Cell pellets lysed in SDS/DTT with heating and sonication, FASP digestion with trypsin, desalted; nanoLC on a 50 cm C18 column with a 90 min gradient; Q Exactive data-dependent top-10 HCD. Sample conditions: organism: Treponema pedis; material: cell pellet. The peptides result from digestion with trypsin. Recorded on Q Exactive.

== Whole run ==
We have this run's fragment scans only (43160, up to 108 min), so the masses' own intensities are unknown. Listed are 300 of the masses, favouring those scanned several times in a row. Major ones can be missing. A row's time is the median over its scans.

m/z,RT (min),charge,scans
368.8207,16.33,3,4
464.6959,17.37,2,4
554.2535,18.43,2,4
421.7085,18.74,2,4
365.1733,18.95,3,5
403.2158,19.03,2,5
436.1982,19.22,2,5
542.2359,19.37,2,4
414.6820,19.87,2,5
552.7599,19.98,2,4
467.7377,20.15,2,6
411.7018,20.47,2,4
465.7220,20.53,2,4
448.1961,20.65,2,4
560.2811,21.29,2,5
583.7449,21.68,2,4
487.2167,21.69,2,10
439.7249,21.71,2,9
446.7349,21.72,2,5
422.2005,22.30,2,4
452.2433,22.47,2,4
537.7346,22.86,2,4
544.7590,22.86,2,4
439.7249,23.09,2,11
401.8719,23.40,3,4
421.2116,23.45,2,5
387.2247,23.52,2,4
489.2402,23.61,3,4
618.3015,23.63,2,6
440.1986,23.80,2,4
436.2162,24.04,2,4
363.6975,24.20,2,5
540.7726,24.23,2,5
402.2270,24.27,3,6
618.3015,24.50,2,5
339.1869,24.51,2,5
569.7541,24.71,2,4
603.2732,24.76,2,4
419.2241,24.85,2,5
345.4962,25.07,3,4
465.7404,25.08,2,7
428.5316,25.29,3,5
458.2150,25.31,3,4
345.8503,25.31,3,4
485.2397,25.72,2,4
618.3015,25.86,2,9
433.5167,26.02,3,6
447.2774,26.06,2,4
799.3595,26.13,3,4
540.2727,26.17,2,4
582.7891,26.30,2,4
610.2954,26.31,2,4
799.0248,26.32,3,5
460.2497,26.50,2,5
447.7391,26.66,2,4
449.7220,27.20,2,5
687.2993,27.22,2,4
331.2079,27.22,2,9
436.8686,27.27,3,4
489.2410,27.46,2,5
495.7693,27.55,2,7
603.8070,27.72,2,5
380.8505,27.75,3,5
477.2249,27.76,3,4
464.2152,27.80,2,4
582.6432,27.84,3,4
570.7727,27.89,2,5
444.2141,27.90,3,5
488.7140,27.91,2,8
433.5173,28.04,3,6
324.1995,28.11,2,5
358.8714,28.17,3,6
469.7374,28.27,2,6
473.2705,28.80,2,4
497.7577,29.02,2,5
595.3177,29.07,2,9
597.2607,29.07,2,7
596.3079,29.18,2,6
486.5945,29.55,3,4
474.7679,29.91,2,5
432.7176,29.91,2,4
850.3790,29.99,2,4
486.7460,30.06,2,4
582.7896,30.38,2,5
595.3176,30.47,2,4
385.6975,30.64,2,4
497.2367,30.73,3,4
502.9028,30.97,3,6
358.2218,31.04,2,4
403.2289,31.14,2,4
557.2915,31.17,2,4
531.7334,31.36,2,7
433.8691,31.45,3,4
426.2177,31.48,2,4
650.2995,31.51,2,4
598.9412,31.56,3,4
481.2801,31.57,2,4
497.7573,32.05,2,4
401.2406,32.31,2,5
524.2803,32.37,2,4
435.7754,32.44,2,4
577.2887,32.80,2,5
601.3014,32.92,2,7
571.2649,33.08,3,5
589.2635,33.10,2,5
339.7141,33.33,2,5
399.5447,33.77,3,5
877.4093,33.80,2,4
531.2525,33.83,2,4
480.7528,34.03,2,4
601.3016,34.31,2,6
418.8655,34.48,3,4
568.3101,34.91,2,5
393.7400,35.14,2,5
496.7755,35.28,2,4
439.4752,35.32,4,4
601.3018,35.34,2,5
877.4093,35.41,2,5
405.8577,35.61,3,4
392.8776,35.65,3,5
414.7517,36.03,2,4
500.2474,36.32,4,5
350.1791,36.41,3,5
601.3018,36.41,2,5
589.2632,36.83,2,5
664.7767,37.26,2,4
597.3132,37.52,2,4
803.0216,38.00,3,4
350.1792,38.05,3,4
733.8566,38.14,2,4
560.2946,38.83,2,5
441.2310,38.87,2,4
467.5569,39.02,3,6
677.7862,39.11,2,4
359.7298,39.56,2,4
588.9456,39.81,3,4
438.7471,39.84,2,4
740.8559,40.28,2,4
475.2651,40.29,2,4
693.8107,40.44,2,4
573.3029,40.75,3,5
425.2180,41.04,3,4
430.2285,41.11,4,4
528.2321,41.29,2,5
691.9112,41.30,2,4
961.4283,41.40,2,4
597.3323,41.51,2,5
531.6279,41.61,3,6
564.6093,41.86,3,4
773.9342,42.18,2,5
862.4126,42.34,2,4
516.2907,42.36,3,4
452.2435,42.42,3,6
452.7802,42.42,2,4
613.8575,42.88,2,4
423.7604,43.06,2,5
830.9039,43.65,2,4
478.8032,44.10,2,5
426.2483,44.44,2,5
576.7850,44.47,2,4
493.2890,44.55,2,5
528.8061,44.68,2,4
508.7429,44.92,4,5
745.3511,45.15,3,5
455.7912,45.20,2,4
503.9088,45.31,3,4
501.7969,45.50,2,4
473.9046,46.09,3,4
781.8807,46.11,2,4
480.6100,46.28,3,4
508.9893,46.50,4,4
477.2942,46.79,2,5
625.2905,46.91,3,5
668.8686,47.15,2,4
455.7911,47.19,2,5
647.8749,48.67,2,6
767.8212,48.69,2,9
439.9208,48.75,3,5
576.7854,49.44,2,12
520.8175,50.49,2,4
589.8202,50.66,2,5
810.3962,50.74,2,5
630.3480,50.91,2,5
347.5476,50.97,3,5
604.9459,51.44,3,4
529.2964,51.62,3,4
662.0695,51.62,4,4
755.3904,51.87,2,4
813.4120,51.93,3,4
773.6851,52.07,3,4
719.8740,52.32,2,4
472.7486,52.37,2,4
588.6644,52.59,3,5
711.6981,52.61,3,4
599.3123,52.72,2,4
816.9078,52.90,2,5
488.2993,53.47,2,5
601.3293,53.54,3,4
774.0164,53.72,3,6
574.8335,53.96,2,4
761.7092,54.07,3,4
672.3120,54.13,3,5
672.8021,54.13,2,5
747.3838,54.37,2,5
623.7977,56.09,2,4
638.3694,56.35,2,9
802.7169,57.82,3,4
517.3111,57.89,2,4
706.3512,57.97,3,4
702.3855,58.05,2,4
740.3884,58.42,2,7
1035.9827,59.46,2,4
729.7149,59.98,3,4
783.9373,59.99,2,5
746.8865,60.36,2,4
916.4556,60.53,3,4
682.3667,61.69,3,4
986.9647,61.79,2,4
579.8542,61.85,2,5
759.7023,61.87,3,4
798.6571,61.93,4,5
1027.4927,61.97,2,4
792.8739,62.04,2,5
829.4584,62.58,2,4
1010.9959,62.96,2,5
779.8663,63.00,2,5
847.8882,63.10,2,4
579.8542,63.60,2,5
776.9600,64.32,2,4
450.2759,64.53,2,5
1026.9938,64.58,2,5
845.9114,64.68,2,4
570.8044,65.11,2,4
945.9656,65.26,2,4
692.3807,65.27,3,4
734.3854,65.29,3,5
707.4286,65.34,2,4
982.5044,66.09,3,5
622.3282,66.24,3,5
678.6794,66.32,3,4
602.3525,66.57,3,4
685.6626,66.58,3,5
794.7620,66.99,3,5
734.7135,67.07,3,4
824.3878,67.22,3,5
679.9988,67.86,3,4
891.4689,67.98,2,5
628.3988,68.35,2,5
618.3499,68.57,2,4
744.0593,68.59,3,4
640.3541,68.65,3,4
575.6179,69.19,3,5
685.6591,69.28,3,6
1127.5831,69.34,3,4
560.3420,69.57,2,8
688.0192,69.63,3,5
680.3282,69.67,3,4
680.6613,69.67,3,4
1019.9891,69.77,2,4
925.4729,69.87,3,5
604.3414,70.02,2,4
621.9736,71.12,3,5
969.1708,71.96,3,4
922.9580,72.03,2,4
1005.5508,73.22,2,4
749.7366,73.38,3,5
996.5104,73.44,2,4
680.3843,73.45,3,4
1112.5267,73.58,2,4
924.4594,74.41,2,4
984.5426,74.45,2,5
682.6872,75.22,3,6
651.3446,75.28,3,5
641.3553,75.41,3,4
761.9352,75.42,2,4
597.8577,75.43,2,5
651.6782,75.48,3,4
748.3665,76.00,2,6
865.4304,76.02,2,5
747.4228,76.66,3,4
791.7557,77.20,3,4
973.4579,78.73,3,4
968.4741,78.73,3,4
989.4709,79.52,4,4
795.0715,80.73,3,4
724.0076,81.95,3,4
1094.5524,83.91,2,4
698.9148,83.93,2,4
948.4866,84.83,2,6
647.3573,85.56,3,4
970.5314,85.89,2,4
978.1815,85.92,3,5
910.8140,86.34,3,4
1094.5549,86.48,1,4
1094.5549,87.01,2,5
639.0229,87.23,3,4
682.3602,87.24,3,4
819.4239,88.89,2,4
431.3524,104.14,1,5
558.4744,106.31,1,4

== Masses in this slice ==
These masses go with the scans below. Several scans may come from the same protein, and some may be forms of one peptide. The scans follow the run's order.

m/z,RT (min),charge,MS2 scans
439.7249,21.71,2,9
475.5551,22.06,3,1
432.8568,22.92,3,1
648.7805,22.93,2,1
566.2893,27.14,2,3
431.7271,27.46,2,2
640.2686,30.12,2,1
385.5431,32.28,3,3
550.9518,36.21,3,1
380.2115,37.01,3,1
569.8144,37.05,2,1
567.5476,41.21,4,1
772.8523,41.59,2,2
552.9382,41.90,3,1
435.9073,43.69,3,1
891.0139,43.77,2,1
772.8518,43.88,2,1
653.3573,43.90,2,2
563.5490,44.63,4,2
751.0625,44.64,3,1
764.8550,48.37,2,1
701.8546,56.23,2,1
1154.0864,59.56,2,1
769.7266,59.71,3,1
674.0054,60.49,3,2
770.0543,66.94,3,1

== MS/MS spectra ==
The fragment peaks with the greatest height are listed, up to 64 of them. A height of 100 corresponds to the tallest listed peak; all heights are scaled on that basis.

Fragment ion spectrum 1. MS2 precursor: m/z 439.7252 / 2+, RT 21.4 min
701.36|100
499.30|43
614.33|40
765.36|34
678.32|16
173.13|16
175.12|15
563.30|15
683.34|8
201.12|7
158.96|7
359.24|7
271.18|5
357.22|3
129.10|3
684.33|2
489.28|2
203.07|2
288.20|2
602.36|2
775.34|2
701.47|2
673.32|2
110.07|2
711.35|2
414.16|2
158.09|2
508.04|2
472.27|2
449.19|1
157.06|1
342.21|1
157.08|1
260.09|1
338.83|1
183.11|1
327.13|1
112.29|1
Peak annotations: [(175.12, "y1 +R"), (288.20, "y2 +I"), (359.24, "y3 +A"), (563.30, "y5 +GM[+15.9949]"), (678.32, "y6 +D"), (765.36, "y7 +S"), (201.12, "b2 +IS"), (158.09, "y1-NH3"), (271.18, "y2-NH3"), (342.21, "y3-NH3"), (499.30, "y5-CH4SO"), (614.33, "y6-CH4SO"), (701.36, "y7-CH4SO"), (183.11, "b2-H2O"), (173.13, "a2"), (260.09, "int. SDG")]
ID: ISDGM[+15.9949]AIR (near certain, 99%)

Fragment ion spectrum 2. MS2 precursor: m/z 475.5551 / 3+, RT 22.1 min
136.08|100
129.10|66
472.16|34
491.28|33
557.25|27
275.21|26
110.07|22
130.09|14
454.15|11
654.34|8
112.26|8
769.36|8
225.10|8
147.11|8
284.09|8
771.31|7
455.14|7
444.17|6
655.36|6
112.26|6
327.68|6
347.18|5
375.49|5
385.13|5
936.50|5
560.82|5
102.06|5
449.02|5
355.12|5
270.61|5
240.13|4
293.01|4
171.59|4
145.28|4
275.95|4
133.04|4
Peak annotations: [(147.11, "y1 +K"), (275.21, "y2 +K"), (491.28, "y4 +SE"), (654.34, "y5 +Y"), (327.68, "y5++"), (769.36, "y6 +D"), (385.13, "b3 +C[+57.0215]SH"), (472.16, "b4 +S"), (771.31, "b7 +IAD"), (129.10, "y1-H2O"), (130.09, "y1-NH3"), (454.15, "b4-H2O"), (133.04, "a1"), (444.17, "a4"), (225.10, "int. SH"), (102.06, "immonium E"), (110.07, "immonium H"), (136.08, "immonium Y")]
ID: C[+57.0215]SHSIADYSEKK (near certain, 99%)

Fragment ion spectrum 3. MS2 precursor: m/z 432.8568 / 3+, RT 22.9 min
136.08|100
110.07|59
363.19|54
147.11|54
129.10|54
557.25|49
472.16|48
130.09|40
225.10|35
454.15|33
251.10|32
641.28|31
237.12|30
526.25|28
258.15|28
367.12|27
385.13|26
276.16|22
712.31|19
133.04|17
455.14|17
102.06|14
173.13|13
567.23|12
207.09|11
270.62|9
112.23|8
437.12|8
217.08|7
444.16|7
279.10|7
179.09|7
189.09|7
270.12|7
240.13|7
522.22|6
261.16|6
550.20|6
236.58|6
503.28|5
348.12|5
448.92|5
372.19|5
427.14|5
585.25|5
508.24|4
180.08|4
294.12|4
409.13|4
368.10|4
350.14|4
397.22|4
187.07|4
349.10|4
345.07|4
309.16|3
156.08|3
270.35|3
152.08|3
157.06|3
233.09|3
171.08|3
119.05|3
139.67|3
Compared with scan 2, this peptide measures about 128.09 Da lighter. Recurring here: scan 2's b3, b4 and y1. Shifted by that mass: scan 2's y4 to 363.19 (y3 here), y5 to 526.25 (y4 here), y6 to 641.28 (y5 here).
Peak annotations: [(147.11, "y1 +K"), (276.16, "y2 +E"), (363.19, "y3 +S"), (526.25, "y4 +Y"), (641.28, "y5 +D"), (712.31, "y6 +A"), (385.13, "b3 +C[+57.0215]SH"), (472.16, "b4 +S"), (236.58, "b4++"), (585.25, "b5 +I"), (129.10, "y1-H2O"), (130.09, "y1-NH3"), (258.15, "y2-H2O"), (508.24, "y4-H2O"), (367.12, "b3-H2O"), (454.15, "b4-H2O"), (567.23, "b5-H2O"), (133.04, "a1"), (444.16, "a4"), (557.25, "a5"), (187.07, "int. AD"), (189.09, "int. SE-CO"), (207.09, "int. SH-H2O"), (217.08, "int. SE"), (225.10, "int. SH"), (233.09, "int. YS-H2O"), (251.10, "int. YS"), (279.10, "int. DY"), (350.14, "int. ADY"), (102.06, "immonium E"), (110.07, "immonium H"), (136.08, "immonium Y")]
ID: C[+57.0215]SHSIADYSEK (near certain, 99%)

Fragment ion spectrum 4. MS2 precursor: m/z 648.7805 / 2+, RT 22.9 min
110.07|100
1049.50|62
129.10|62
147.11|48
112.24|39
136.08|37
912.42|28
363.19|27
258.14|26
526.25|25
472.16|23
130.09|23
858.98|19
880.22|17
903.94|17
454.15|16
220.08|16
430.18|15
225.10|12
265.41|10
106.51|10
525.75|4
The same neutral mass as scan 3, in a different charge state and at about the same time. The peaks in common include scan 3's b4, y1, y3 and y4.
Peak annotations: [(147.11, "y1 +K"), (363.19, "y3 +SE"), (526.25, "y4 +Y"), (912.42, "y8"), (1049.50, "y9 +H"), (472.16, "b4"), (129.10, "y1-H2O"), (130.09, "y1-NH3"), (258.14, "y2-H2O"), (454.15, "b4-H2O"), (220.08, "a2"), (225.10, "int. SH"), (110.07, "immonium H"), (136.08, "immonium Y")]
ID: C[+57.0215]SHSIADYSEK (near certain, 99%)

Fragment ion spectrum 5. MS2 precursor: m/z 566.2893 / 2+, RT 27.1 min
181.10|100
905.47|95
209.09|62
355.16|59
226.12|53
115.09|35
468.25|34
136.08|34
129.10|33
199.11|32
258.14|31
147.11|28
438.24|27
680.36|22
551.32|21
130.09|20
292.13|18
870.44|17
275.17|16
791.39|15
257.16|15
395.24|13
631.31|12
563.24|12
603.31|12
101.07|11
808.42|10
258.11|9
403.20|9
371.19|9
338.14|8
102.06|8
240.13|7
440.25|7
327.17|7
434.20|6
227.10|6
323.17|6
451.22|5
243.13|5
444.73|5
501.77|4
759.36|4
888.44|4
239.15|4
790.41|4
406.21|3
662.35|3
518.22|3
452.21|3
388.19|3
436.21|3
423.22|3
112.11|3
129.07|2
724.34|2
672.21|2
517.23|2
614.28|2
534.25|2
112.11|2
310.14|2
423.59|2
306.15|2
Peak annotations: [(147.11, "y1 +K"), (275.17, "y2 +Q"), (438.24, "y3 +Y"), (551.32, "y4 +L"), (680.36, "y5 +E"), (808.42, "y6 +Q"), (905.47, "y7 +P"), (501.77, "y8++ +P"), (227.10, "b2 +EP"), (452.21, "b4 +PQ"), (129.10, "y1-H2O"), (130.09, "y1-NH3"), (257.16, "y2-H2O"), (258.14, "y2-NH3"), (662.35, "y5-H2O"), (790.41, "y6-H2O"), (791.39, "y6-NH3"), (888.44, "y7-NH3"), (444.73, "y7-NH3++"), (209.09, "b2-H2O"), (306.15, "b3-H2O"), (434.20, "b4-H2O"), (563.24, "b5-H2O"), (102.06, "a1"), (199.11, "a2"), (226.12, "int. PQ"), (243.13, "int. EL"), (258.11, "int. QE"), (292.13, "int. YQ"), (323.17, "int. PPQ"), (355.16, "int. PQE"), (371.19, "int. QEL"), (468.25, "int. PQEL"), (631.31, "int. PQELY"), (101.07, "immonium Q"), (136.08, "immonium Y")]
ID: EPPQELYQK (near certain, 99%)

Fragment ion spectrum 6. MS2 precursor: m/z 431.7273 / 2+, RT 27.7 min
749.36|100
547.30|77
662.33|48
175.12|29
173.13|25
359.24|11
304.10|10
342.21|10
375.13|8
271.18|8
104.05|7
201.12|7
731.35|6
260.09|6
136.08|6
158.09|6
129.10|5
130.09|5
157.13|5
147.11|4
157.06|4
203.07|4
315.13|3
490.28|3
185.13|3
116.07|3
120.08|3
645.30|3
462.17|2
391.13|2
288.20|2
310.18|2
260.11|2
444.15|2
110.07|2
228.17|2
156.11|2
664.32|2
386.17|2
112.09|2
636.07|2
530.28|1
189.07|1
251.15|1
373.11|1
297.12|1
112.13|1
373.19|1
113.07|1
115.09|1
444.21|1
Relative to scan 1, this peptide measures about 16.00 Da lighter. The peaks in common include that scan's b2, y1, y2 and y3. Moved by the same mass: that scan's y5 to 547.30, y6 to 662.33, y7 to 749.36.
Peak annotations: [(175.12, "y1 +R"), (288.20, "y2 +I"), (359.24, "y3 +A"), (490.28, "y4 +M"), (547.30, "y5 +G"), (662.33, "y6 +D"), (749.36, "y7 +S"), (201.12, "b2 +IS"), (158.09, "y1-NH3"), (271.18, "y2-NH3"), (342.21, "y3-NH3"), (530.28, "y5-NH3"), (645.30, "y6-NH3"), (731.35, "y7-H2O"), (173.13, "a2"), (157.13, "int. AI-CO"), (185.13, "int. AI"), (189.07, "int. GM"), (203.07, "int. SD"), (260.09, "int. SDG"), (260.11, "int. GMA"), (304.10, "int. DGM"), (373.19, "int. GMAI"), (375.13, "int. DGMA"), (391.13, "int. SDGM"), (104.05, "immonium M"), (112.09, "immonium R-NH3")]
ID: ISDGMAIR (near certain, 99%)

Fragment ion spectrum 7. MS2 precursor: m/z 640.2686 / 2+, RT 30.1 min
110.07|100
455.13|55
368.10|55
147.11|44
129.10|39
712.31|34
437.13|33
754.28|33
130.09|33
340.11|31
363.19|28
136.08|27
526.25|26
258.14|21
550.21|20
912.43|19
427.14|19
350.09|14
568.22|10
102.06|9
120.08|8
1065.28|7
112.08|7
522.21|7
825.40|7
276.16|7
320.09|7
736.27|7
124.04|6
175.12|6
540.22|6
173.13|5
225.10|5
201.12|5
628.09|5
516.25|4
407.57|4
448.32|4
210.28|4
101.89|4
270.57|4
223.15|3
Relative to scan 4, the neutral mass is about 17.02 Da lighter. Recurring here: scan 4's y1, y3, y4 and y8. Shifted by that mass: scan 4's b4 to 455.13.
Peak annotations: [(147.11, "y1 +K"), (276.16, "y2 +E"), (363.19, "y3 +S"), (526.25, "y4 +Y"), (712.31, "y6 +AD"), (825.40, "y7 +I"), (912.43, "y8 +S"), (368.10, "b3 +C[+39.9949]SH"), (455.13, "b4 +S"), (568.22, "b5 +I"), (754.28, "b7 +AD"), (129.10, "y1-H2O"), (130.09, "y1-NH3"), (258.14, "y2-H2O"), (516.25, "y9-H2O++"), (350.09, "b3-H2O"), (437.13, "b4-H2O"), (550.21, "b5-H2O"), (736.27, "b7-H2O"), (340.11, "a3"), (427.14, "a4"), (540.22, "a5"), (173.13, "int. SI-CO"), (201.12, "int. SI"), (225.10, "int. SH"), (102.06, "immonium E"), (110.07, "immonium H"), (136.08, "immonium Y")]
ID: C[+39.9949]SHSIADYSEK (likely, 70%)

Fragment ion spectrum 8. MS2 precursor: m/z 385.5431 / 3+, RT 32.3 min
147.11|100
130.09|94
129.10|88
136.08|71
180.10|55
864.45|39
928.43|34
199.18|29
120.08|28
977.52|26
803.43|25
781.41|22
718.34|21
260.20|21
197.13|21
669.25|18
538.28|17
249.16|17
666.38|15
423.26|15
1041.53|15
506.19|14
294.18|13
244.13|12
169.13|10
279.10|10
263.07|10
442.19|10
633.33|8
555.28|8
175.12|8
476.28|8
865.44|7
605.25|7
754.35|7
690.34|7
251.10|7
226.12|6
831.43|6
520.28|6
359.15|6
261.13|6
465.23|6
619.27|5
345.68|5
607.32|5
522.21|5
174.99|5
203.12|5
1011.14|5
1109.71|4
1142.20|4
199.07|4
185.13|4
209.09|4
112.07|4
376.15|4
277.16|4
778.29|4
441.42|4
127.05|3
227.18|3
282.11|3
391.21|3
Peak annotations: [(147.11, "y1 +K"), (260.20, "y2 +I"), (423.26, "y3 +Y"), (538.28, "y4 +D"), (666.38, "y5 +K"), (781.41, "y6 +D"), (391.21, "y6++"), (928.43, "y7 +M[+15.9949]"), (1041.53, "y8 +L"), (227.18, "b2 +LL"), (129.10, "y1-H2O"), (130.09, "y1-NH3"), (520.28, "y4-H2O"), (864.45, "y7-CH4SO"), (977.52, "y8-CH4SO"), (199.18, "a2"), (244.13, "int. DK"), (249.16, "int. YI-CO"), (251.10, "int. DY-CO"), (261.13, "int. LM[+15.9949]"), (263.07, "int. M[+15.9949]D"), (277.16, "int. YI"), (279.10, "int. DY"), (359.15, "int. DKD"), (376.15, "int. LM[+15.9949]D"), (506.19, "int. M[+15.9949]DKD"), (136.08, "immonium Y")]
ID: LLM[+15.9949]DKDYIK (near certain, 99%)

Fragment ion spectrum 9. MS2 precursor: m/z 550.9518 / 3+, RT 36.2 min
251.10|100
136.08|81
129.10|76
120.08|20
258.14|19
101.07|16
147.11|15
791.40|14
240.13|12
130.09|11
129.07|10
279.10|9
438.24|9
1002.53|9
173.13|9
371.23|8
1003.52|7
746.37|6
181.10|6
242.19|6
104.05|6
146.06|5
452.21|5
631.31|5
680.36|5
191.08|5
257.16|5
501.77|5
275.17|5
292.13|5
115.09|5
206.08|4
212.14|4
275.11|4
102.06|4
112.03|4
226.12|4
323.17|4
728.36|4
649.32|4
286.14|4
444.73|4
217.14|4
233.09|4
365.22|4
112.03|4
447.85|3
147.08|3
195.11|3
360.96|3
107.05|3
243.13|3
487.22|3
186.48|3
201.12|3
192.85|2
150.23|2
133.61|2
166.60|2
Relative to scan 5, this peptide measures about 519.27 Da heavier. Recurring here: scan 5's y1, y2, y3, y5 and y8++. Shifted by that mass: scan 5's b2 to 746.37 (b6 here).
Peak annotations: [(147.11, "y1 +K"), (275.17, "y2 +Q"), (438.24, "y3 +Y"), (680.36, "y5 +EL"), (1002.53, "y8 +PPQ"), (501.77, "y8++"), (279.10, "b2 +DY"), (649.32, "b5 +IKE"), (746.37, "b6 +P"), (129.10, "y1-H2O"), (130.09, "y1-NH3"), (257.16, "y2-H2O"), (258.14, "y2-NH3"), (791.40, "y6-NH3"), (444.73, "y7-NH3++"), (631.31, "b5-H2O"), (728.36, "b6-H2O"), (251.10, "a2"), (195.11, "int. PP"), (226.12, "int. PQ"), (242.19, "int. IK"), (243.13, "int. EL"), (292.13, "int. YQ"), (323.17, "int. PPQ"), (371.23, "int. IKE"), (452.21, "int. EPPQ"), (101.07, "immonium Q"), (102.06, "immonium E"), (136.08, "immonium Y")]
ID: DYIKEPPQELYQK (near certain, 99%)

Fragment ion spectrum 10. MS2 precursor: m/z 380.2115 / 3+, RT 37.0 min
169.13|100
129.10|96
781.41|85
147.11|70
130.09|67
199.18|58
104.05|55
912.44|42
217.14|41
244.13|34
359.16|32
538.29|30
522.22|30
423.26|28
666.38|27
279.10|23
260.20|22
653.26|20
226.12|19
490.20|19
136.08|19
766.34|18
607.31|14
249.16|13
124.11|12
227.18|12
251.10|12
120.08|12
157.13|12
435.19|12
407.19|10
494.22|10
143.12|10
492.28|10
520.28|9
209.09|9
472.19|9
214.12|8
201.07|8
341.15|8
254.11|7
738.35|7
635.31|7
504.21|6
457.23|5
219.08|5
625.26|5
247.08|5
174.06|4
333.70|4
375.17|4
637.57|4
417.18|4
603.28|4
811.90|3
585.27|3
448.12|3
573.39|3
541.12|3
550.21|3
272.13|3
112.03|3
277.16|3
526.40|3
Relative to scan 8, the neutral mass is about 15.99 Da lighter. The peaks in common include that scan's b2, y1, y2, y3, y4, y5 and y6. Shifted by that mass: that scan's y7 to 912.44.
Peak annotations: [(147.11, "y1 +K"), (260.20, "y2 +I"), (423.26, "y3 +Y"), (538.29, "y4 +D"), (666.38, "y5 +K"), (333.70, "y5++"), (781.41, "y6 +D"), (912.44, "y7 +M"), (227.18, "b2 +LL"), (129.10, "y1-H2O"), (130.09, "y1-NH3"), (520.28, "y4-H2O"), (199.18, "a2"), (219.08, "int. MD-CO"), (244.13, "int. DK"), (247.08, "int. MD"), (249.16, "int. YI-CO"), (251.10, "int. DY-CO"), (277.16, "int. YI"), (279.10, "int. DY"), (359.16, "int. DKD"), (375.17, "int. MDK"), (407.19, "int. KDY"), (490.20, "int. MDKD"), (522.22, "int. DKDY"), (104.05, "immonium M"), (136.08, "immonium Y")]
ID: LLMDKDYIK (near certain, 99%)

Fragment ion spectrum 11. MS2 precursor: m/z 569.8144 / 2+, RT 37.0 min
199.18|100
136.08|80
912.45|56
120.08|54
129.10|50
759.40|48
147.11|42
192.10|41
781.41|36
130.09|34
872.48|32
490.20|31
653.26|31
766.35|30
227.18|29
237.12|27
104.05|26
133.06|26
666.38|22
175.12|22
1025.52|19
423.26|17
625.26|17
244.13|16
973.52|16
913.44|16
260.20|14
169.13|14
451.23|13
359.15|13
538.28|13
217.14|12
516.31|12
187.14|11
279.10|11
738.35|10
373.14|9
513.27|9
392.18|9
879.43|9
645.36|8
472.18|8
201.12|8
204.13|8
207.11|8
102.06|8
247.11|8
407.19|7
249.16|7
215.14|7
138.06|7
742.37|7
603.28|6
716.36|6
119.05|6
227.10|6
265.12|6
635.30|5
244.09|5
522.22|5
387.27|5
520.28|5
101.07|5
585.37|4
Same neutral mass as scan 10, at another charge and at about the same time. Shared peaks include that scan's b2, y1, y2, y3, y4, y5, y6 and y7.
Peak annotations: [(147.11, "y1 +K"), (260.20, "y2 +I"), (423.26, "y3 +Y"), (538.28, "y4 +D"), (666.38, "y5 +K"), (781.41, "y6 +D"), (912.45, "y7 +M"), (1025.52, "y8 +L"), (513.27, "y8++"), (227.18, "b2 +LL"), (716.36, "b6"), (879.43, "b7 +Y"), (129.10, "y1-H2O"), (130.09, "y1-NH3"), (520.28, "y4-H2O"), (199.18, "a2"), (244.13, "int. DK"), (279.10, "int. DY"), (359.15, "int. DKD"), (392.18, "int. DYI"), (407.19, "int. KDY"), (490.20, "int. MDKD"), (522.22, "int. DKDY"), (104.05, "immonium M"), (136.08, "immonium Y")]
ID: LLMDKDYIK (near certain, 99%)

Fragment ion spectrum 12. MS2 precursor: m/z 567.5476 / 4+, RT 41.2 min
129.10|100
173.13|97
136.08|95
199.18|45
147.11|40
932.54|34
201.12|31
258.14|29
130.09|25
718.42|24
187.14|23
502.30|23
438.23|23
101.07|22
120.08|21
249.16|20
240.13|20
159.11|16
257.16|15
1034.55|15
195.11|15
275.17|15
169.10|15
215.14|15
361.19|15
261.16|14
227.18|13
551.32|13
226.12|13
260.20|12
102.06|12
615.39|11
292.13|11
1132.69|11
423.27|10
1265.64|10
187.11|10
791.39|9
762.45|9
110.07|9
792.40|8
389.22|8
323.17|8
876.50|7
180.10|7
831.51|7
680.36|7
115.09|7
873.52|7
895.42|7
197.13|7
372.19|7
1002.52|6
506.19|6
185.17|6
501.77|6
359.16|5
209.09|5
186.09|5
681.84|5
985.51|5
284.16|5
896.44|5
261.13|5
Compared with scan 9, this peptide measures about 616.33 Da heavier. The peaks in common include scan 9's y1, y2, y3, y5, y8 and y8++. Moved by the same mass: that scan's b2 to 895.42 (b7 here), b5 to 1265.64 (b10 here).
Peak annotations: [(147.11, "y1 +K"), (275.17, "y2 +Q"), (438.23, "y3 +Y"), (551.32, "y4 +L"), (680.36, "y5 +E"), (1002.52, "y8 +PPQ"), (501.77, "y8++"), (227.18, "b2 +LL"), (895.42, "b7"), (1265.64, "b10 +IKE"), (681.84, "b11++ +P"), (129.10, "y1-H2O"), (130.09, "y1-NH3"), (257.16, "y2-H2O"), (258.14, "y2-NH3"), (791.39, "y6-NH3"), (985.51, "y8-NH3"), (199.18, "a2"), (323.17, "int. PPQ"), (359.16, "int. DKD"), (101.07, "immonium Q"), (102.06, "immonium E"), (136.08, "immonium Y")]
ID: LLM[+15.9949]DKDYIKEPPQELYQK (near certain, 99%)

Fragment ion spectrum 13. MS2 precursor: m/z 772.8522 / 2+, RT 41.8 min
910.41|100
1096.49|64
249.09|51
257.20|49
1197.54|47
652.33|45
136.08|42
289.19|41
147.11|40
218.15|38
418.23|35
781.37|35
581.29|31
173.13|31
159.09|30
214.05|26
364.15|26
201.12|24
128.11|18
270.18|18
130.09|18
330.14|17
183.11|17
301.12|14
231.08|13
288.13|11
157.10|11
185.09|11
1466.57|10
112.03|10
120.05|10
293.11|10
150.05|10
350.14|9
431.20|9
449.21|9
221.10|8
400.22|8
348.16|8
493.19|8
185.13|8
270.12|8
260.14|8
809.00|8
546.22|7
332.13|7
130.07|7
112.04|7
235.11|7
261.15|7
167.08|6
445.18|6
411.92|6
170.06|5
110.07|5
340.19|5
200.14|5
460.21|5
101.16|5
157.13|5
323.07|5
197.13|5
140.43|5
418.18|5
Peak annotations: [(147.11, "y1 +K"), (218.15, "y2 +A"), (289.19, "y3 +A"), (418.23, "y4 +E"), (581.29, "y5 +Y"), (652.33, "y6 +A"), (781.37, "y7 +E"), (910.41, "y8 +E"), (1096.49, "y9 +W"), (1197.54, "y10 +T"), (201.12, "b2 +VT"), (348.16, "b3 +M[+15.9949]"), (449.21, "b4 +T"), (130.09, "y1-NH3"), (200.14, "y2-H2O"), (400.22, "y4-H2O"), (183.11, "b2-H2O"), (431.20, "b4-H2O"), (173.13, "a2"), (221.10, "int. TM[+15.9949]-CO"), (231.08, "int. TM[+15.9949]-H2O"), (235.11, "int. AY"), (249.09, "int. TM[+15.9949]"), (260.14, "int. TW-CO"), (270.12, "int. TW-H2O"), (288.13, "int. TW"), (293.11, "int. YE"), (332.13, "int. TM[+15.9949]T-H2O"), (350.14, "int. TM[+15.9949]T"), (364.15, "int. EAY"), (493.19, "int. EEAY"), (546.22, "int. TWEE"), (136.08, "immonium Y"), (159.09, "immonium W")]
ID: VTM[+15.9949]TWEEAYEAAK (near certain, 99%)

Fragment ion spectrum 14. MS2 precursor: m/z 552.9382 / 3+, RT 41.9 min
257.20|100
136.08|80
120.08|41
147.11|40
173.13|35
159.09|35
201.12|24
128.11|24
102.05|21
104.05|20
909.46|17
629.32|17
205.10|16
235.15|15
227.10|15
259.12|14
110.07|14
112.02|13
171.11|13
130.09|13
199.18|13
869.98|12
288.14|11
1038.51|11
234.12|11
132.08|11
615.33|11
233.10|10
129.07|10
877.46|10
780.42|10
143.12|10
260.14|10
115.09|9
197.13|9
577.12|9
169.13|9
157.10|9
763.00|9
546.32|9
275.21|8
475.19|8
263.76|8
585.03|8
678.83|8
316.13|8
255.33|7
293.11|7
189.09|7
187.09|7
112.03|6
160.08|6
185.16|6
Peak annotations: [(147.11, "y1 +K"), (275.21, "y2 +K"), (546.32, "y5 +EAA"), (780.42, "y7 +AY"), (909.46, "y8 +E"), (1038.51, "y9 +E"), (201.12, "b2 +VT"), (130.09, "y1-NH3"), (257.20, "y2-H2O"), (173.13, "a2"), (102.05, "immonium E"), (104.05, "immonium M"), (136.08, "immonium Y"), (159.09, "immonium W")]
ID: VTMTWEEAYEAAKK (near certain, 99%)

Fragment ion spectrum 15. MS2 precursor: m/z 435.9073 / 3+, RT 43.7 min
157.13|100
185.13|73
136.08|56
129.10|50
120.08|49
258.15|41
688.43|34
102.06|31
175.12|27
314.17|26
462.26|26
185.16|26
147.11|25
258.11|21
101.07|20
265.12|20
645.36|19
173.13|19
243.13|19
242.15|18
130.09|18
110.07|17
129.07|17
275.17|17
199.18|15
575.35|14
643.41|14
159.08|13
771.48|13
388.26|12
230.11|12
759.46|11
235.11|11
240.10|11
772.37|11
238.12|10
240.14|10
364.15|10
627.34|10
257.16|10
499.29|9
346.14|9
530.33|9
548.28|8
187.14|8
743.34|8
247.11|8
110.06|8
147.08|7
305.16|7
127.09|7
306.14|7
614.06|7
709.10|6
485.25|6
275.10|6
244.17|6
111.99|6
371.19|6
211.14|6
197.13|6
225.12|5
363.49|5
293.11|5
Peak annotations: [(147.11, "y1 +K"), (275.17, "y2 +Q"), (388.26, "y3 +I"), (645.36, "y5 +EQ"), (185.13, "b2 +AL"), (314.17, "b3 +E"), (548.28, "b5 +YA"), (129.10, "y1-H2O"), (130.09, "y1-NH3"), (257.16, "y2-H2O"), (258.15, "y2-NH3"), (499.29, "y4-NH3"), (627.34, "y5-H2O"), (157.13, "a2"), (346.14, "int. EYA-H2O"), (364.15, "int. EYA"), (371.19, "int. IEQ"), (101.07, "immonium Q"), (102.06, "immonium E"), (136.08, "immonium Y")]
ID: ALEYAIEQIQK (near certain, 99%)

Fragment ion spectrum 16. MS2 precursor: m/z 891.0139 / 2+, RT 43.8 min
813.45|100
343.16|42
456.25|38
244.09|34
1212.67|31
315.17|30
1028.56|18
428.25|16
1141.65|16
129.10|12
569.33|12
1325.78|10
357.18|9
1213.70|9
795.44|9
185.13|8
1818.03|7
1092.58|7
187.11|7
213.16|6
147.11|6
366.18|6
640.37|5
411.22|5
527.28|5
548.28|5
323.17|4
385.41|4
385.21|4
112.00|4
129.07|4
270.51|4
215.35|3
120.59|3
Peak annotations: [(147.11, "y1 +K"), (813.45, "y8"), (1028.56, "y10 +SK"), (1141.65, "y11 +L"), (1212.67, "y12 +A"), (1325.78, "y13 +I"), (129.07, "b2 +GA"), (244.09, "b3 +D"), (343.16, "b4 +V"), (456.25, "b5 +L"), (569.33, "b6 +I"), (640.37, "b7 +A"), (129.10, "y1-H2O"), (795.44, "y8-H2O"), (315.17, "a4"), (428.25, "a5"), (185.13, "int. IA"), (213.16, "int. VL"), (366.18, "int. PGPN")]
ID: GADVLIALSKPGPNTVTK (near certain, 99%)

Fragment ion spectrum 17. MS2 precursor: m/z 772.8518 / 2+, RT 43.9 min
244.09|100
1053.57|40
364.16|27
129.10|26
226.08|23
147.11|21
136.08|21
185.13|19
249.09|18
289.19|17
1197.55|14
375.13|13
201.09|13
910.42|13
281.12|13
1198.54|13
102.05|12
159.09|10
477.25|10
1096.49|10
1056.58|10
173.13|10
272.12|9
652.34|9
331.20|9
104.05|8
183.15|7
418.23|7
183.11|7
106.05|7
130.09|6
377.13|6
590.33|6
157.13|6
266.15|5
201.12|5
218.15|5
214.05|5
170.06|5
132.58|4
The same precursor as scan 13, but 2 min later. Shared peaks include scan 13's y1, y2, y3, y4, y6, y8, y9 and y10.
Peak annotations: [(147.11, "y1 +K"), (218.15, "y2 +A"), (289.19, "y3 +A"), (418.23, "y4 +E"), (652.34, "y6 +AY"), (910.42, "y8 +EE"), (1096.49, "y9 +W"), (1197.55, "y10 +T"), (201.12, "b2 +VT"), (129.10, "y1-H2O"), (130.09, "y1-NH3"), (183.11, "b2-H2O"), (173.13, "a2"), (272.12, "int. EAA"), (102.05, "immonium E"), (104.05, "immonium M"), (136.08, "immonium Y"), (159.09, "immonium W")]
ID: VTM[+15.9949]TWEEAYEAAK (near certain, 99%)

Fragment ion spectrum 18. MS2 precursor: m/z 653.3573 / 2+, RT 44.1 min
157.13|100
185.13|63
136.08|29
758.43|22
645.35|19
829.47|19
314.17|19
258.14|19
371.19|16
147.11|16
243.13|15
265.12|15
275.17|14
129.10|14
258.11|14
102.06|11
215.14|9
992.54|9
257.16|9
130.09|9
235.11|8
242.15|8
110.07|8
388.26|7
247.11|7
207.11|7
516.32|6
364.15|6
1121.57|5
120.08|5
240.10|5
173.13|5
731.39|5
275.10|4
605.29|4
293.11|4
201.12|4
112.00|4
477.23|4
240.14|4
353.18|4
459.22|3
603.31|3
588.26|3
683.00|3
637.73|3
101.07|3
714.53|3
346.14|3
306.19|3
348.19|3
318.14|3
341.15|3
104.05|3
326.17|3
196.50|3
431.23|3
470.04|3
The same neutral mass as scan 15, at another charge and at about the same time. Recurring here: scan 15's b2, b3, y1, y2, y3 and y5.
Peak annotations: [(147.11, "y1 +K"), (275.17, "y2 +Q"), (388.26, "y3 +I"), (516.32, "y4 +Q"), (645.35, "y5 +E"), (758.43, "y6 +I"), (829.47, "y7 +A"), (992.54, "y8 +Y"), (1121.57, "y9 +E"), (185.13, "b2 +AL"), (314.17, "b3 +E"), (477.23, "b4 +Y"), (129.10, "y1-H2O"), (130.09, "y1-NH3"), (257.16, "y2-H2O"), (258.14, "y2-NH3"), (459.22, "b4-H2O"), (157.13, "a2"), (207.11, "int. YA-CO"), (215.14, "int. LE-CO"), (235.11, "int. YA"), (240.10, "int. EQ-H2O"), (242.15, "int. QI"), (243.13, "int. LE"), (258.11, "int. EQ"), (265.12, "int. EY-CO"), (275.10, "int. EY-H2O"), (293.11, "int. EY"), (346.14, "int. EYA-H2O"), (348.19, "int. YAI"), (353.18, "int. IEQ-H2O"), (364.15, "int. EYA"), (371.19, "int. IEQ"), (101.07, "immonium Q"), (102.06, "immonium E"), (136.08, "immonium Y")]
ID: ALEYAIEQIQK (near certain, 99%)

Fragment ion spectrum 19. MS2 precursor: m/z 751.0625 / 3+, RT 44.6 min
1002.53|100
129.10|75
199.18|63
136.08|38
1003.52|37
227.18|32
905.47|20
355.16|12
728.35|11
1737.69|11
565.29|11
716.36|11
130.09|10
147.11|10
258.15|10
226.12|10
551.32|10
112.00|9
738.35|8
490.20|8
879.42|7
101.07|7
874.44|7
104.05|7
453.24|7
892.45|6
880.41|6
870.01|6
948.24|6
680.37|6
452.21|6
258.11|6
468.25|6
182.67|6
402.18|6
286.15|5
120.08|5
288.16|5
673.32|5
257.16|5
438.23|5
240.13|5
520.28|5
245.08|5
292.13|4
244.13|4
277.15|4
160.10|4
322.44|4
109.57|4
Relative to scan 12, the neutral mass is about 16.00 Da lighter. Shared peaks include scan 12's b2, y1, y3, y4, y5 and y8. Moved by the same mass: scan 12's b7 to 879.42.
Peak annotations: [(147.11, "y1 +K"), (438.23, "y3 +YQ"), (551.32, "y4 +L"), (680.37, "y5 +E"), (905.47, "y7 +PQ"), (453.24, "y7++"), (1002.53, "y8 +P"), (227.18, "b2 +LL"), (716.36, "b6"), (879.42, "b7 +Y"), (129.10, "y1-H2O"), (130.09, "y1-NH3"), (257.16, "y2-H2O"), (258.15, "y2-NH3"), (199.18, "a2"), (226.12, "int. PQ"), (258.11, "int. QE"), (277.15, "int. YI"), (292.13, "int. YQ"), (355.16, "int. PQE"), (452.21, "int. EPPQ"), (468.25, "int. PQEL"), (490.20, "int. MDKD"), (520.28, "int. KDYI"), (101.07, "immonium Q"), (104.05, "immonium M"), (136.08, "immonium Y")]
ID: LLMDKDYIKEPPQELYQK (near certain, 99%)

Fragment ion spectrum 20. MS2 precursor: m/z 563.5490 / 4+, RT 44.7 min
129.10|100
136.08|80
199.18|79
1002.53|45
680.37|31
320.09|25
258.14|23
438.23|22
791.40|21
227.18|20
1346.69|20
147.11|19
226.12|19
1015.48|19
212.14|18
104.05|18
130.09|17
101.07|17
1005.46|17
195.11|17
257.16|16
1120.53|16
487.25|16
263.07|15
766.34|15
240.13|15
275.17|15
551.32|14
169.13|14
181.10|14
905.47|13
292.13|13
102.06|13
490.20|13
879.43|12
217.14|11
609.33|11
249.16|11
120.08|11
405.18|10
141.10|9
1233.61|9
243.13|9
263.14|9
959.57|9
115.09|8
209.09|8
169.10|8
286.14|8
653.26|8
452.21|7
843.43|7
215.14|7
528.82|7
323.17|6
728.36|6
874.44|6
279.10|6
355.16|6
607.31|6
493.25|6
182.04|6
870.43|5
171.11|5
The same neutral mass as scan 19, at another charge and at about the same time. Recurring here: scan 19's b2, b7, y1, y3, y4, y5, y7 and y8.
Peak annotations: [(147.11, "y1 +K"), (275.17, "y2 +Q"), (438.23, "y3 +Y"), (551.32, "y4 +L"), (680.37, "y5 +E"), (905.47, "y7 +PQ"), (1002.53, "y8 +P"), (227.18, "b2 +LL"), (879.43, "b7"), (129.10, "y1-H2O"), (130.09, "y1-NH3"), (257.16, "y2-H2O"), (258.14, "y2-NH3"), (791.40, "y6-NH3"), (493.25, "y8-NH3++"), (199.18, "a2"), (195.11, "int. PP"), (215.14, "int. EL-CO"), (226.12, "int. PQ"), (243.13, "int. EL"), (279.10, "int. DY"), (292.13, "int. YQ"), (323.17, "int. PPQ"), (355.16, "int. PQE"), (452.21, "int. EPPQ"), (490.20, "int. MDKD"), (728.36, "int. PPQELY"), (101.07, "immonium Q"), (102.06, "immonium E"), (104.05, "immonium M"), (136.08, "immonium Y")]
ID: LLMDKDYIKEPPQELYQK (near certain, 99%)

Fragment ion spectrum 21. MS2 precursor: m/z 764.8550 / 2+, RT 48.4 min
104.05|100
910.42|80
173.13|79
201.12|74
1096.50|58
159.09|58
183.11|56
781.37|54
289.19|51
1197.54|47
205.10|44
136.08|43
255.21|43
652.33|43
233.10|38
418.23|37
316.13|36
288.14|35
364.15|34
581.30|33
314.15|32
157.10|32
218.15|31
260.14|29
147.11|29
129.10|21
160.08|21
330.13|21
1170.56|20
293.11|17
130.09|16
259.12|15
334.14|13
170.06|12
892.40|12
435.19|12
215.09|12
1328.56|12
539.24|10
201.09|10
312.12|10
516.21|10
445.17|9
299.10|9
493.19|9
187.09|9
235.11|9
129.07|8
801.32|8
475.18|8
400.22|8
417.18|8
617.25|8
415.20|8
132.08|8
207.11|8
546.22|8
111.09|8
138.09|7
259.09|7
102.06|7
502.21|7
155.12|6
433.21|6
Against scan 17, this peptide measures about 15.99 Da lighter. The peaks in common include scan 17's y1, y2, y3, y4, y6, y8, y9 and y10.
Peak annotations: [(147.11, "y1 +K"), (218.15, "y2 +A"), (289.19, "y3 +A"), (418.23, "y4 +E"), (581.30, "y5 +Y"), (652.33, "y6 +A"), (781.37, "y7 +E"), (910.42, "y8 +E"), (1096.50, "y9 +W"), (1197.54, "y10 +T"), (201.12, "b2 +VT"), (433.21, "b4 +MT"), (129.10, "y1-H2O"), (130.09, "y1-NH3"), (400.22, "y4-H2O"), (892.40, "y8-H2O"), (183.11, "b2-H2O"), (314.15, "b3-H2O"), (415.20, "b4-H2O"), (173.13, "a2"), (201.09, "int. EA"), (205.10, "int. TM-CO"), (207.11, "int. AY-CO"), (215.09, "int. TM-H2O"), (233.10, "int. TM"), (235.11, "int. AY"), (259.09, "int. EE"), (260.14, "int. TW-CO"), (288.14, "int. TW"), (293.11, "int. YE"), (312.12, "int. EEA-H2O"), (316.13, "int. WE"), (330.13, "int. EEA"), (334.14, "int. TMT"), (364.15, "int. EAY"), (417.18, "int. TWE"), (435.19, "int. AYEA"), (445.17, "int. WEE"), (493.19, "int. EEAY"), (516.21, "int. WEEA"), (546.22, "int. TWEE"), (102.06, "immonium E"), (104.05, "immonium M"), (136.08, "immonium Y"), (159.09, "immonium W")]
ID: VTMTWEEAYEAAK (near certain, 99%)

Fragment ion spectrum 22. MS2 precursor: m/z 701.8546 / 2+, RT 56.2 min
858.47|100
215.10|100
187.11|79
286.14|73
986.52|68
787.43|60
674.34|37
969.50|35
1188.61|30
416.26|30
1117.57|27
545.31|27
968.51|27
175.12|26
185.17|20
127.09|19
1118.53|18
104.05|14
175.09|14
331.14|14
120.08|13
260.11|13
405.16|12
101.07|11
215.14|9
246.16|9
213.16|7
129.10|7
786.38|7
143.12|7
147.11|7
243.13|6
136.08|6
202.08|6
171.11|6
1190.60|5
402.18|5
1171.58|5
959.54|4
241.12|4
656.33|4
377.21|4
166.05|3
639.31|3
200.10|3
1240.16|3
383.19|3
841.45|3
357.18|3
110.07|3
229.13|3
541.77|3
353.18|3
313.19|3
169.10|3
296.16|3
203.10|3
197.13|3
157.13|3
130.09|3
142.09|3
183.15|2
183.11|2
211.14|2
Peak annotations: [(175.12, "y1 +R"), (246.16, "y2 +A"), (416.26, "y4 +GL"), (545.31, "y5 +E"), (674.34, "y6 +E"), (787.43, "y7 +I"), (858.47, "y8 +A"), (986.52, "y9 +Q"), (1117.57, "y10 +M"), (1188.61, "y11 +A"), (215.10, "b2 +DV"), (286.14, "b3 +A"), (229.13, "y2-NH3"), (656.33, "y6-H2O"), (841.45, "y8-NH3"), (968.51, "y9-H2O"), (969.50, "y9-NH3"), (1171.58, "y11-NH3"), (187.11, "a2"), (143.12, "int. VA-CO"), (171.11, "int. VA"), (200.10, "int. QA"), (215.14, "int. IE-CO"), (243.13, "int. IE"), (260.11, "int. MQ"), (313.19, "int. QAI"), (331.14, "int. AMQ"), (402.18, "int. AMQA"), (101.07, "immonium Q"), (104.05, "immonium M")]
ID: DVAMQAIEEGLAR (near certain, 99%)

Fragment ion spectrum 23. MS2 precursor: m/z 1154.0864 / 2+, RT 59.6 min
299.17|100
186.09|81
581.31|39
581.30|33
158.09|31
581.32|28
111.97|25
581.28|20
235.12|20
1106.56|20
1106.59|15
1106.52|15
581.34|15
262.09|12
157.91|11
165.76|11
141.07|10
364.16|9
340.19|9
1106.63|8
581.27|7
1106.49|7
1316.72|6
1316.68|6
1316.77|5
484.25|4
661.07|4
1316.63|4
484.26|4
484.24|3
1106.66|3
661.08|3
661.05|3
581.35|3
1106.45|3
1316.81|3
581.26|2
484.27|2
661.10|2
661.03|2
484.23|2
Peak annotations: [(484.25, "y4"), (581.31, "y5 +P"), (1106.56, "y9"), (1316.72, "y11 +PI"), (186.09, "b2 +NA"), (299.17, "b3 +I"), (158.09, "a2"), (235.12, "int. PH"), (262.09, "int. TC[+57.0215]"), (340.19, "int. IPE"), (364.16, "int. PHE")]
ID: NAIVFTC[+57.0215]ANPIPEIWPHEAK (very likely, 90%)

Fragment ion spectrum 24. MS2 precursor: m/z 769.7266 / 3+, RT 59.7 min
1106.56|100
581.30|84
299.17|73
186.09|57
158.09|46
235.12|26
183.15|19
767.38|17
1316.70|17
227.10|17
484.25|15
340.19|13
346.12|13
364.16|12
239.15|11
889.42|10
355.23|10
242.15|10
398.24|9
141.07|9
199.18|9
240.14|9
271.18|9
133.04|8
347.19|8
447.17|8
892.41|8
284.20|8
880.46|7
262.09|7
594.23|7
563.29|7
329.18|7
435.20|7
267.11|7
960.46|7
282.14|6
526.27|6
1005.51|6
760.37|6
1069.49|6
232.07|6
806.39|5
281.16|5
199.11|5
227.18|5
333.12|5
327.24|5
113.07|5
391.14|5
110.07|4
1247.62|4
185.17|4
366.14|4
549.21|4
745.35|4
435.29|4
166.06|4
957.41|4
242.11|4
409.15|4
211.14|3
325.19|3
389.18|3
Same neutral mass as scan 23, at another charge and at about the same time. The peaks in common include scan 23's b2, b3, y4, y5, y9 and y11.
Peak annotations: [(347.19, "y3 +EAK"), (484.25, "y4 +H"), (581.30, "y5 +P"), (767.38, "y6 +W"), (880.46, "y7 +I"), (1106.56, "y9 +PE"), (1316.70, "y11 +PI"), (186.09, "b2 +NA"), (299.17, "b3 +I"), (398.24, "b4 +V"), (806.39, "b7 +FTC[+57.0215]"), (329.18, "y3-H2O"), (563.29, "y5-H2O"), (281.16, "b3-H2O"), (282.14, "b3-NH3"), (158.09, "a2"), (271.18, "a3"), (183.15, "int. PI-CO"), (199.11, "int. PE-CO"), (211.14, "int. PI"), (227.10, "int. PE"), (232.07, "int. C[+57.0215]A"), (235.12, "int. PH"), (262.09, "int. TC[+57.0215]"), (267.11, "int. HE"), (284.20, "int. AIV"), (325.19, "int. NPI"), (333.12, "int. TC[+57.0215]A"), (340.19, "int. IPE"), (346.12, "int. C[+57.0215]AN"), (364.16, "int. PHE"), (391.14, "int. FTC[+57.0215]-H2O"), (409.15, "int. FTC[+57.0215]"), (435.20, "int. PHEA"), (447.17, "int. TC[+57.0215]AN"), (526.27, "int. PEIW"), (110.07, "immonium H"), (133.04, "immonium C(cam)")]
ID: NAIVFTC[+57.0215]ANPIPEIWPHEAK (near certain, 99%)

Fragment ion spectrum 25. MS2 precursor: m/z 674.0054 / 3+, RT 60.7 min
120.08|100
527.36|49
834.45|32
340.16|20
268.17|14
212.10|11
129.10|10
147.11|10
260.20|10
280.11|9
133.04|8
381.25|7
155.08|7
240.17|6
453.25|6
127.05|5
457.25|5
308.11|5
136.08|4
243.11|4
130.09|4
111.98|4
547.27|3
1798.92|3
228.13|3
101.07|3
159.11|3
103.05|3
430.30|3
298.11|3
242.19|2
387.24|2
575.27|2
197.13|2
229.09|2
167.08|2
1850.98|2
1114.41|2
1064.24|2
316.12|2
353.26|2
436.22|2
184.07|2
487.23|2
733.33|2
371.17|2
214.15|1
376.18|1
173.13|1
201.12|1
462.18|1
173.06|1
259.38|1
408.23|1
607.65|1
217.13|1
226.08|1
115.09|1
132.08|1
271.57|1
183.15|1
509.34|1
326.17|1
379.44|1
Peak annotations: [(147.11, "y1 +K"), (260.20, "y2 +L"), (430.30, "y4 +GI"), (527.36, "y5 +P"), (834.45, "y7 +C[+57.0215]F"), (173.06, "b2 +GD"), (129.10, "y1-H2O"), (130.09, "y1-NH3"), (242.19, "y2-H2O"), (155.08, "int. PG"), (212.10, "int. PN"), (228.13, "int. IN"), (229.09, "int. NN"), (243.11, "int. NQ"), (268.17, "int. PGI"), (280.11, "int. C[+57.0215]F-CO"), (298.11, "int. NNS-H2O"), (308.11, "int. C[+57.0215]F"), (316.12, "int. NNS"), (340.16, "int. PNQ"), (381.25, "int. PGIL"), (453.25, "int. PNQI"), (462.18, "int. C[+57.0215]FPG"), (487.23, "int. FPNQ"), (101.07, "immonium Q"), (120.08, "immonium F"), (133.04, "immonium C(cam)")]
ID: GDFPNQINNSVC[+57.0215]FPGILK (very likely, 90%)

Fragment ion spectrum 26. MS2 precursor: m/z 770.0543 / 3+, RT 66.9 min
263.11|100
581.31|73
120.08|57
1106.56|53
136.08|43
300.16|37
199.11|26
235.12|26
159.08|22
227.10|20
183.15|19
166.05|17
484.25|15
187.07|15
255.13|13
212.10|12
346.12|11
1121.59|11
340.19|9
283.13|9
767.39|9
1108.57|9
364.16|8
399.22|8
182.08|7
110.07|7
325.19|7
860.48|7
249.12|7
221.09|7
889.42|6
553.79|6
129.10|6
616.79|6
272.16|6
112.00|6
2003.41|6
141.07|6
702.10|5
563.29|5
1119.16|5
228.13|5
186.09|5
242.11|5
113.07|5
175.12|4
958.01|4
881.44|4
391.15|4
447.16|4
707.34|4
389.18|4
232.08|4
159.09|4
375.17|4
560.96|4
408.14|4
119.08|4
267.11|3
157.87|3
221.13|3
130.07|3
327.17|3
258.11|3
Relative to scan 23, this peptide measures about 0.98 Da heavier. The peaks in common include scan 23's y4, y5 and y9. Shifted by that mass: scan 23's b2 to 187.07, b3 to 300.16.
Peak annotations: [(484.25, "y4"), (581.31, "y5 +P"), (767.39, "y6 +W"), (1106.56, "y9 +PEI"), (553.79, "y9++"), (187.07, "b2 +N[+0.9840]A"), (300.16, "b3 +I"), (399.22, "b4 +V"), (129.10, "y1-H2O"), (283.13, "b3-NH3"), (159.08, "a2"), (272.16, "a3"), (325.19, "int. NPI"), (340.19, "int. IPE"), (346.12, "int. C[+57.0215]AN"), (364.16, "int. PHE"), (447.16, "int. TC[+57.0215]AN"), (110.07, "immonium H"), (120.08, "immonium F"), (159.09, "immonium W")]
ID: N[+0.9840]AIVFTC[+57.0215]ANPIPEIWPHEAK (very likely, 85%)

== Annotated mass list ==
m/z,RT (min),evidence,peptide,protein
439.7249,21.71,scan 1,ISDGM[+15.9949]AIR,Malate dehydrogenase (S6A8T0)
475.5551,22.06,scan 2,C[+57.0215]SHSIADYSEKK,Malate dehydrogenase (S6A8T0)
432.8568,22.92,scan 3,C[+57.0215]SHSIADYSEK,Malate dehydrogenase (S6A8T0)
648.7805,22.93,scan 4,C[+57.0215]SHSIADYSEK,Malate dehydrogenase (S6A8T0)
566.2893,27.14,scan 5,EPPQELYQK,Malate dehydrogenase (S6A8T0)
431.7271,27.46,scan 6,ISDGMAIR,Malate dehydrogenase (S6A8T0)
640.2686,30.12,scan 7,C[+39.9949]SHSIADYSEK (uncertain),"Malate dehydrogenase (S6A8T0), if the peptide is right"
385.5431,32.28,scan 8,LLM[+15.9949]DKDYIK,Malate dehydrogenase (S6A8T0)
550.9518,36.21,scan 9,DYIKEPPQELYQK,Malate dehydrogenase (S6A8T0)
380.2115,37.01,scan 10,LLMDKDYIK,Malate dehydrogenase (S6A8T0)
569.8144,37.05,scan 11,LLMDKDYIK,Malate dehydrogenase (S6A8T0)
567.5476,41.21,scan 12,LLM[+15.9949]DKDYIKEPPQELYQK,Malate dehydrogenase (S6A8T0)
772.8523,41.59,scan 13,VTM[+15.9949]TWEEAYEAAK,Malate dehydrogenase (S6A8T0)
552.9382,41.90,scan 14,VTMTWEEAYEAAKK,Malate dehydrogenase (S6A8T0)
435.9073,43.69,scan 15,ALEYAIEQIQK,Malate dehydrogenase (S6A8T0)
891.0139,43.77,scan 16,GADVLIALSKPGPNTVTK,Malate dehydrogenase (S6A8T0)
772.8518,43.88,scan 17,VTM[+15.9949]TWEEAYEAAK,Malate dehydrogenase (S6A8T0)
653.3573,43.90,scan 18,ALEYAIEQIQK,Malate dehydrogenase (S6A8T0)
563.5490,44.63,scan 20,LLMDKDYIKEPPQELYQK,Malate dehydrogenase (S6A8T0)
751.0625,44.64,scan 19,LLMDKDYIKEPPQELYQK,Malate dehydrogenase (S6A8T0)
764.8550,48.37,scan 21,VTMTWEEAYEAAK,Malate dehydrogenase (S6A8T0)
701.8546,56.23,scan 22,DVAMQAIEEGLAR,Malate dehydrogenase (S6A8T0)
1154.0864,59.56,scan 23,NAIVFTC[+57.0215]ANPIPEIWPHEAK,Malate dehydrogenase (S6A8T0)
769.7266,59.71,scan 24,NAIVFTC[+57.0215]ANPIPEIWPHEAK,Malate dehydrogenase (S6A8T0)
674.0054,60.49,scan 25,GDFPNQINNSVC[+57.0215]FPGILK,Malate dehydrogenase (S6A8T0)
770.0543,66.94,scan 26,N[+0.9840]AIVFTC[+57.0215]ANPIPEIWPHEAK,Malate dehydrogenase (S6A8T0)

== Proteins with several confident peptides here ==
- Scans 1, 2, 3, 4, 5, 6, 8, 9, 10, 11, 12, 13, 14, 15, 16, 17, 18, 19, 20, 21, 22, 23, 24, 25 and 26: 14 peptides of Malate dehydrogenase (TPE_1890, S6A8T0, Treponema pedis). These scans cover residues 304-321, 330-349, 361-378, 388-407, 430-456 and 467-495 of its 498 residues. Scan 7 may belong here too.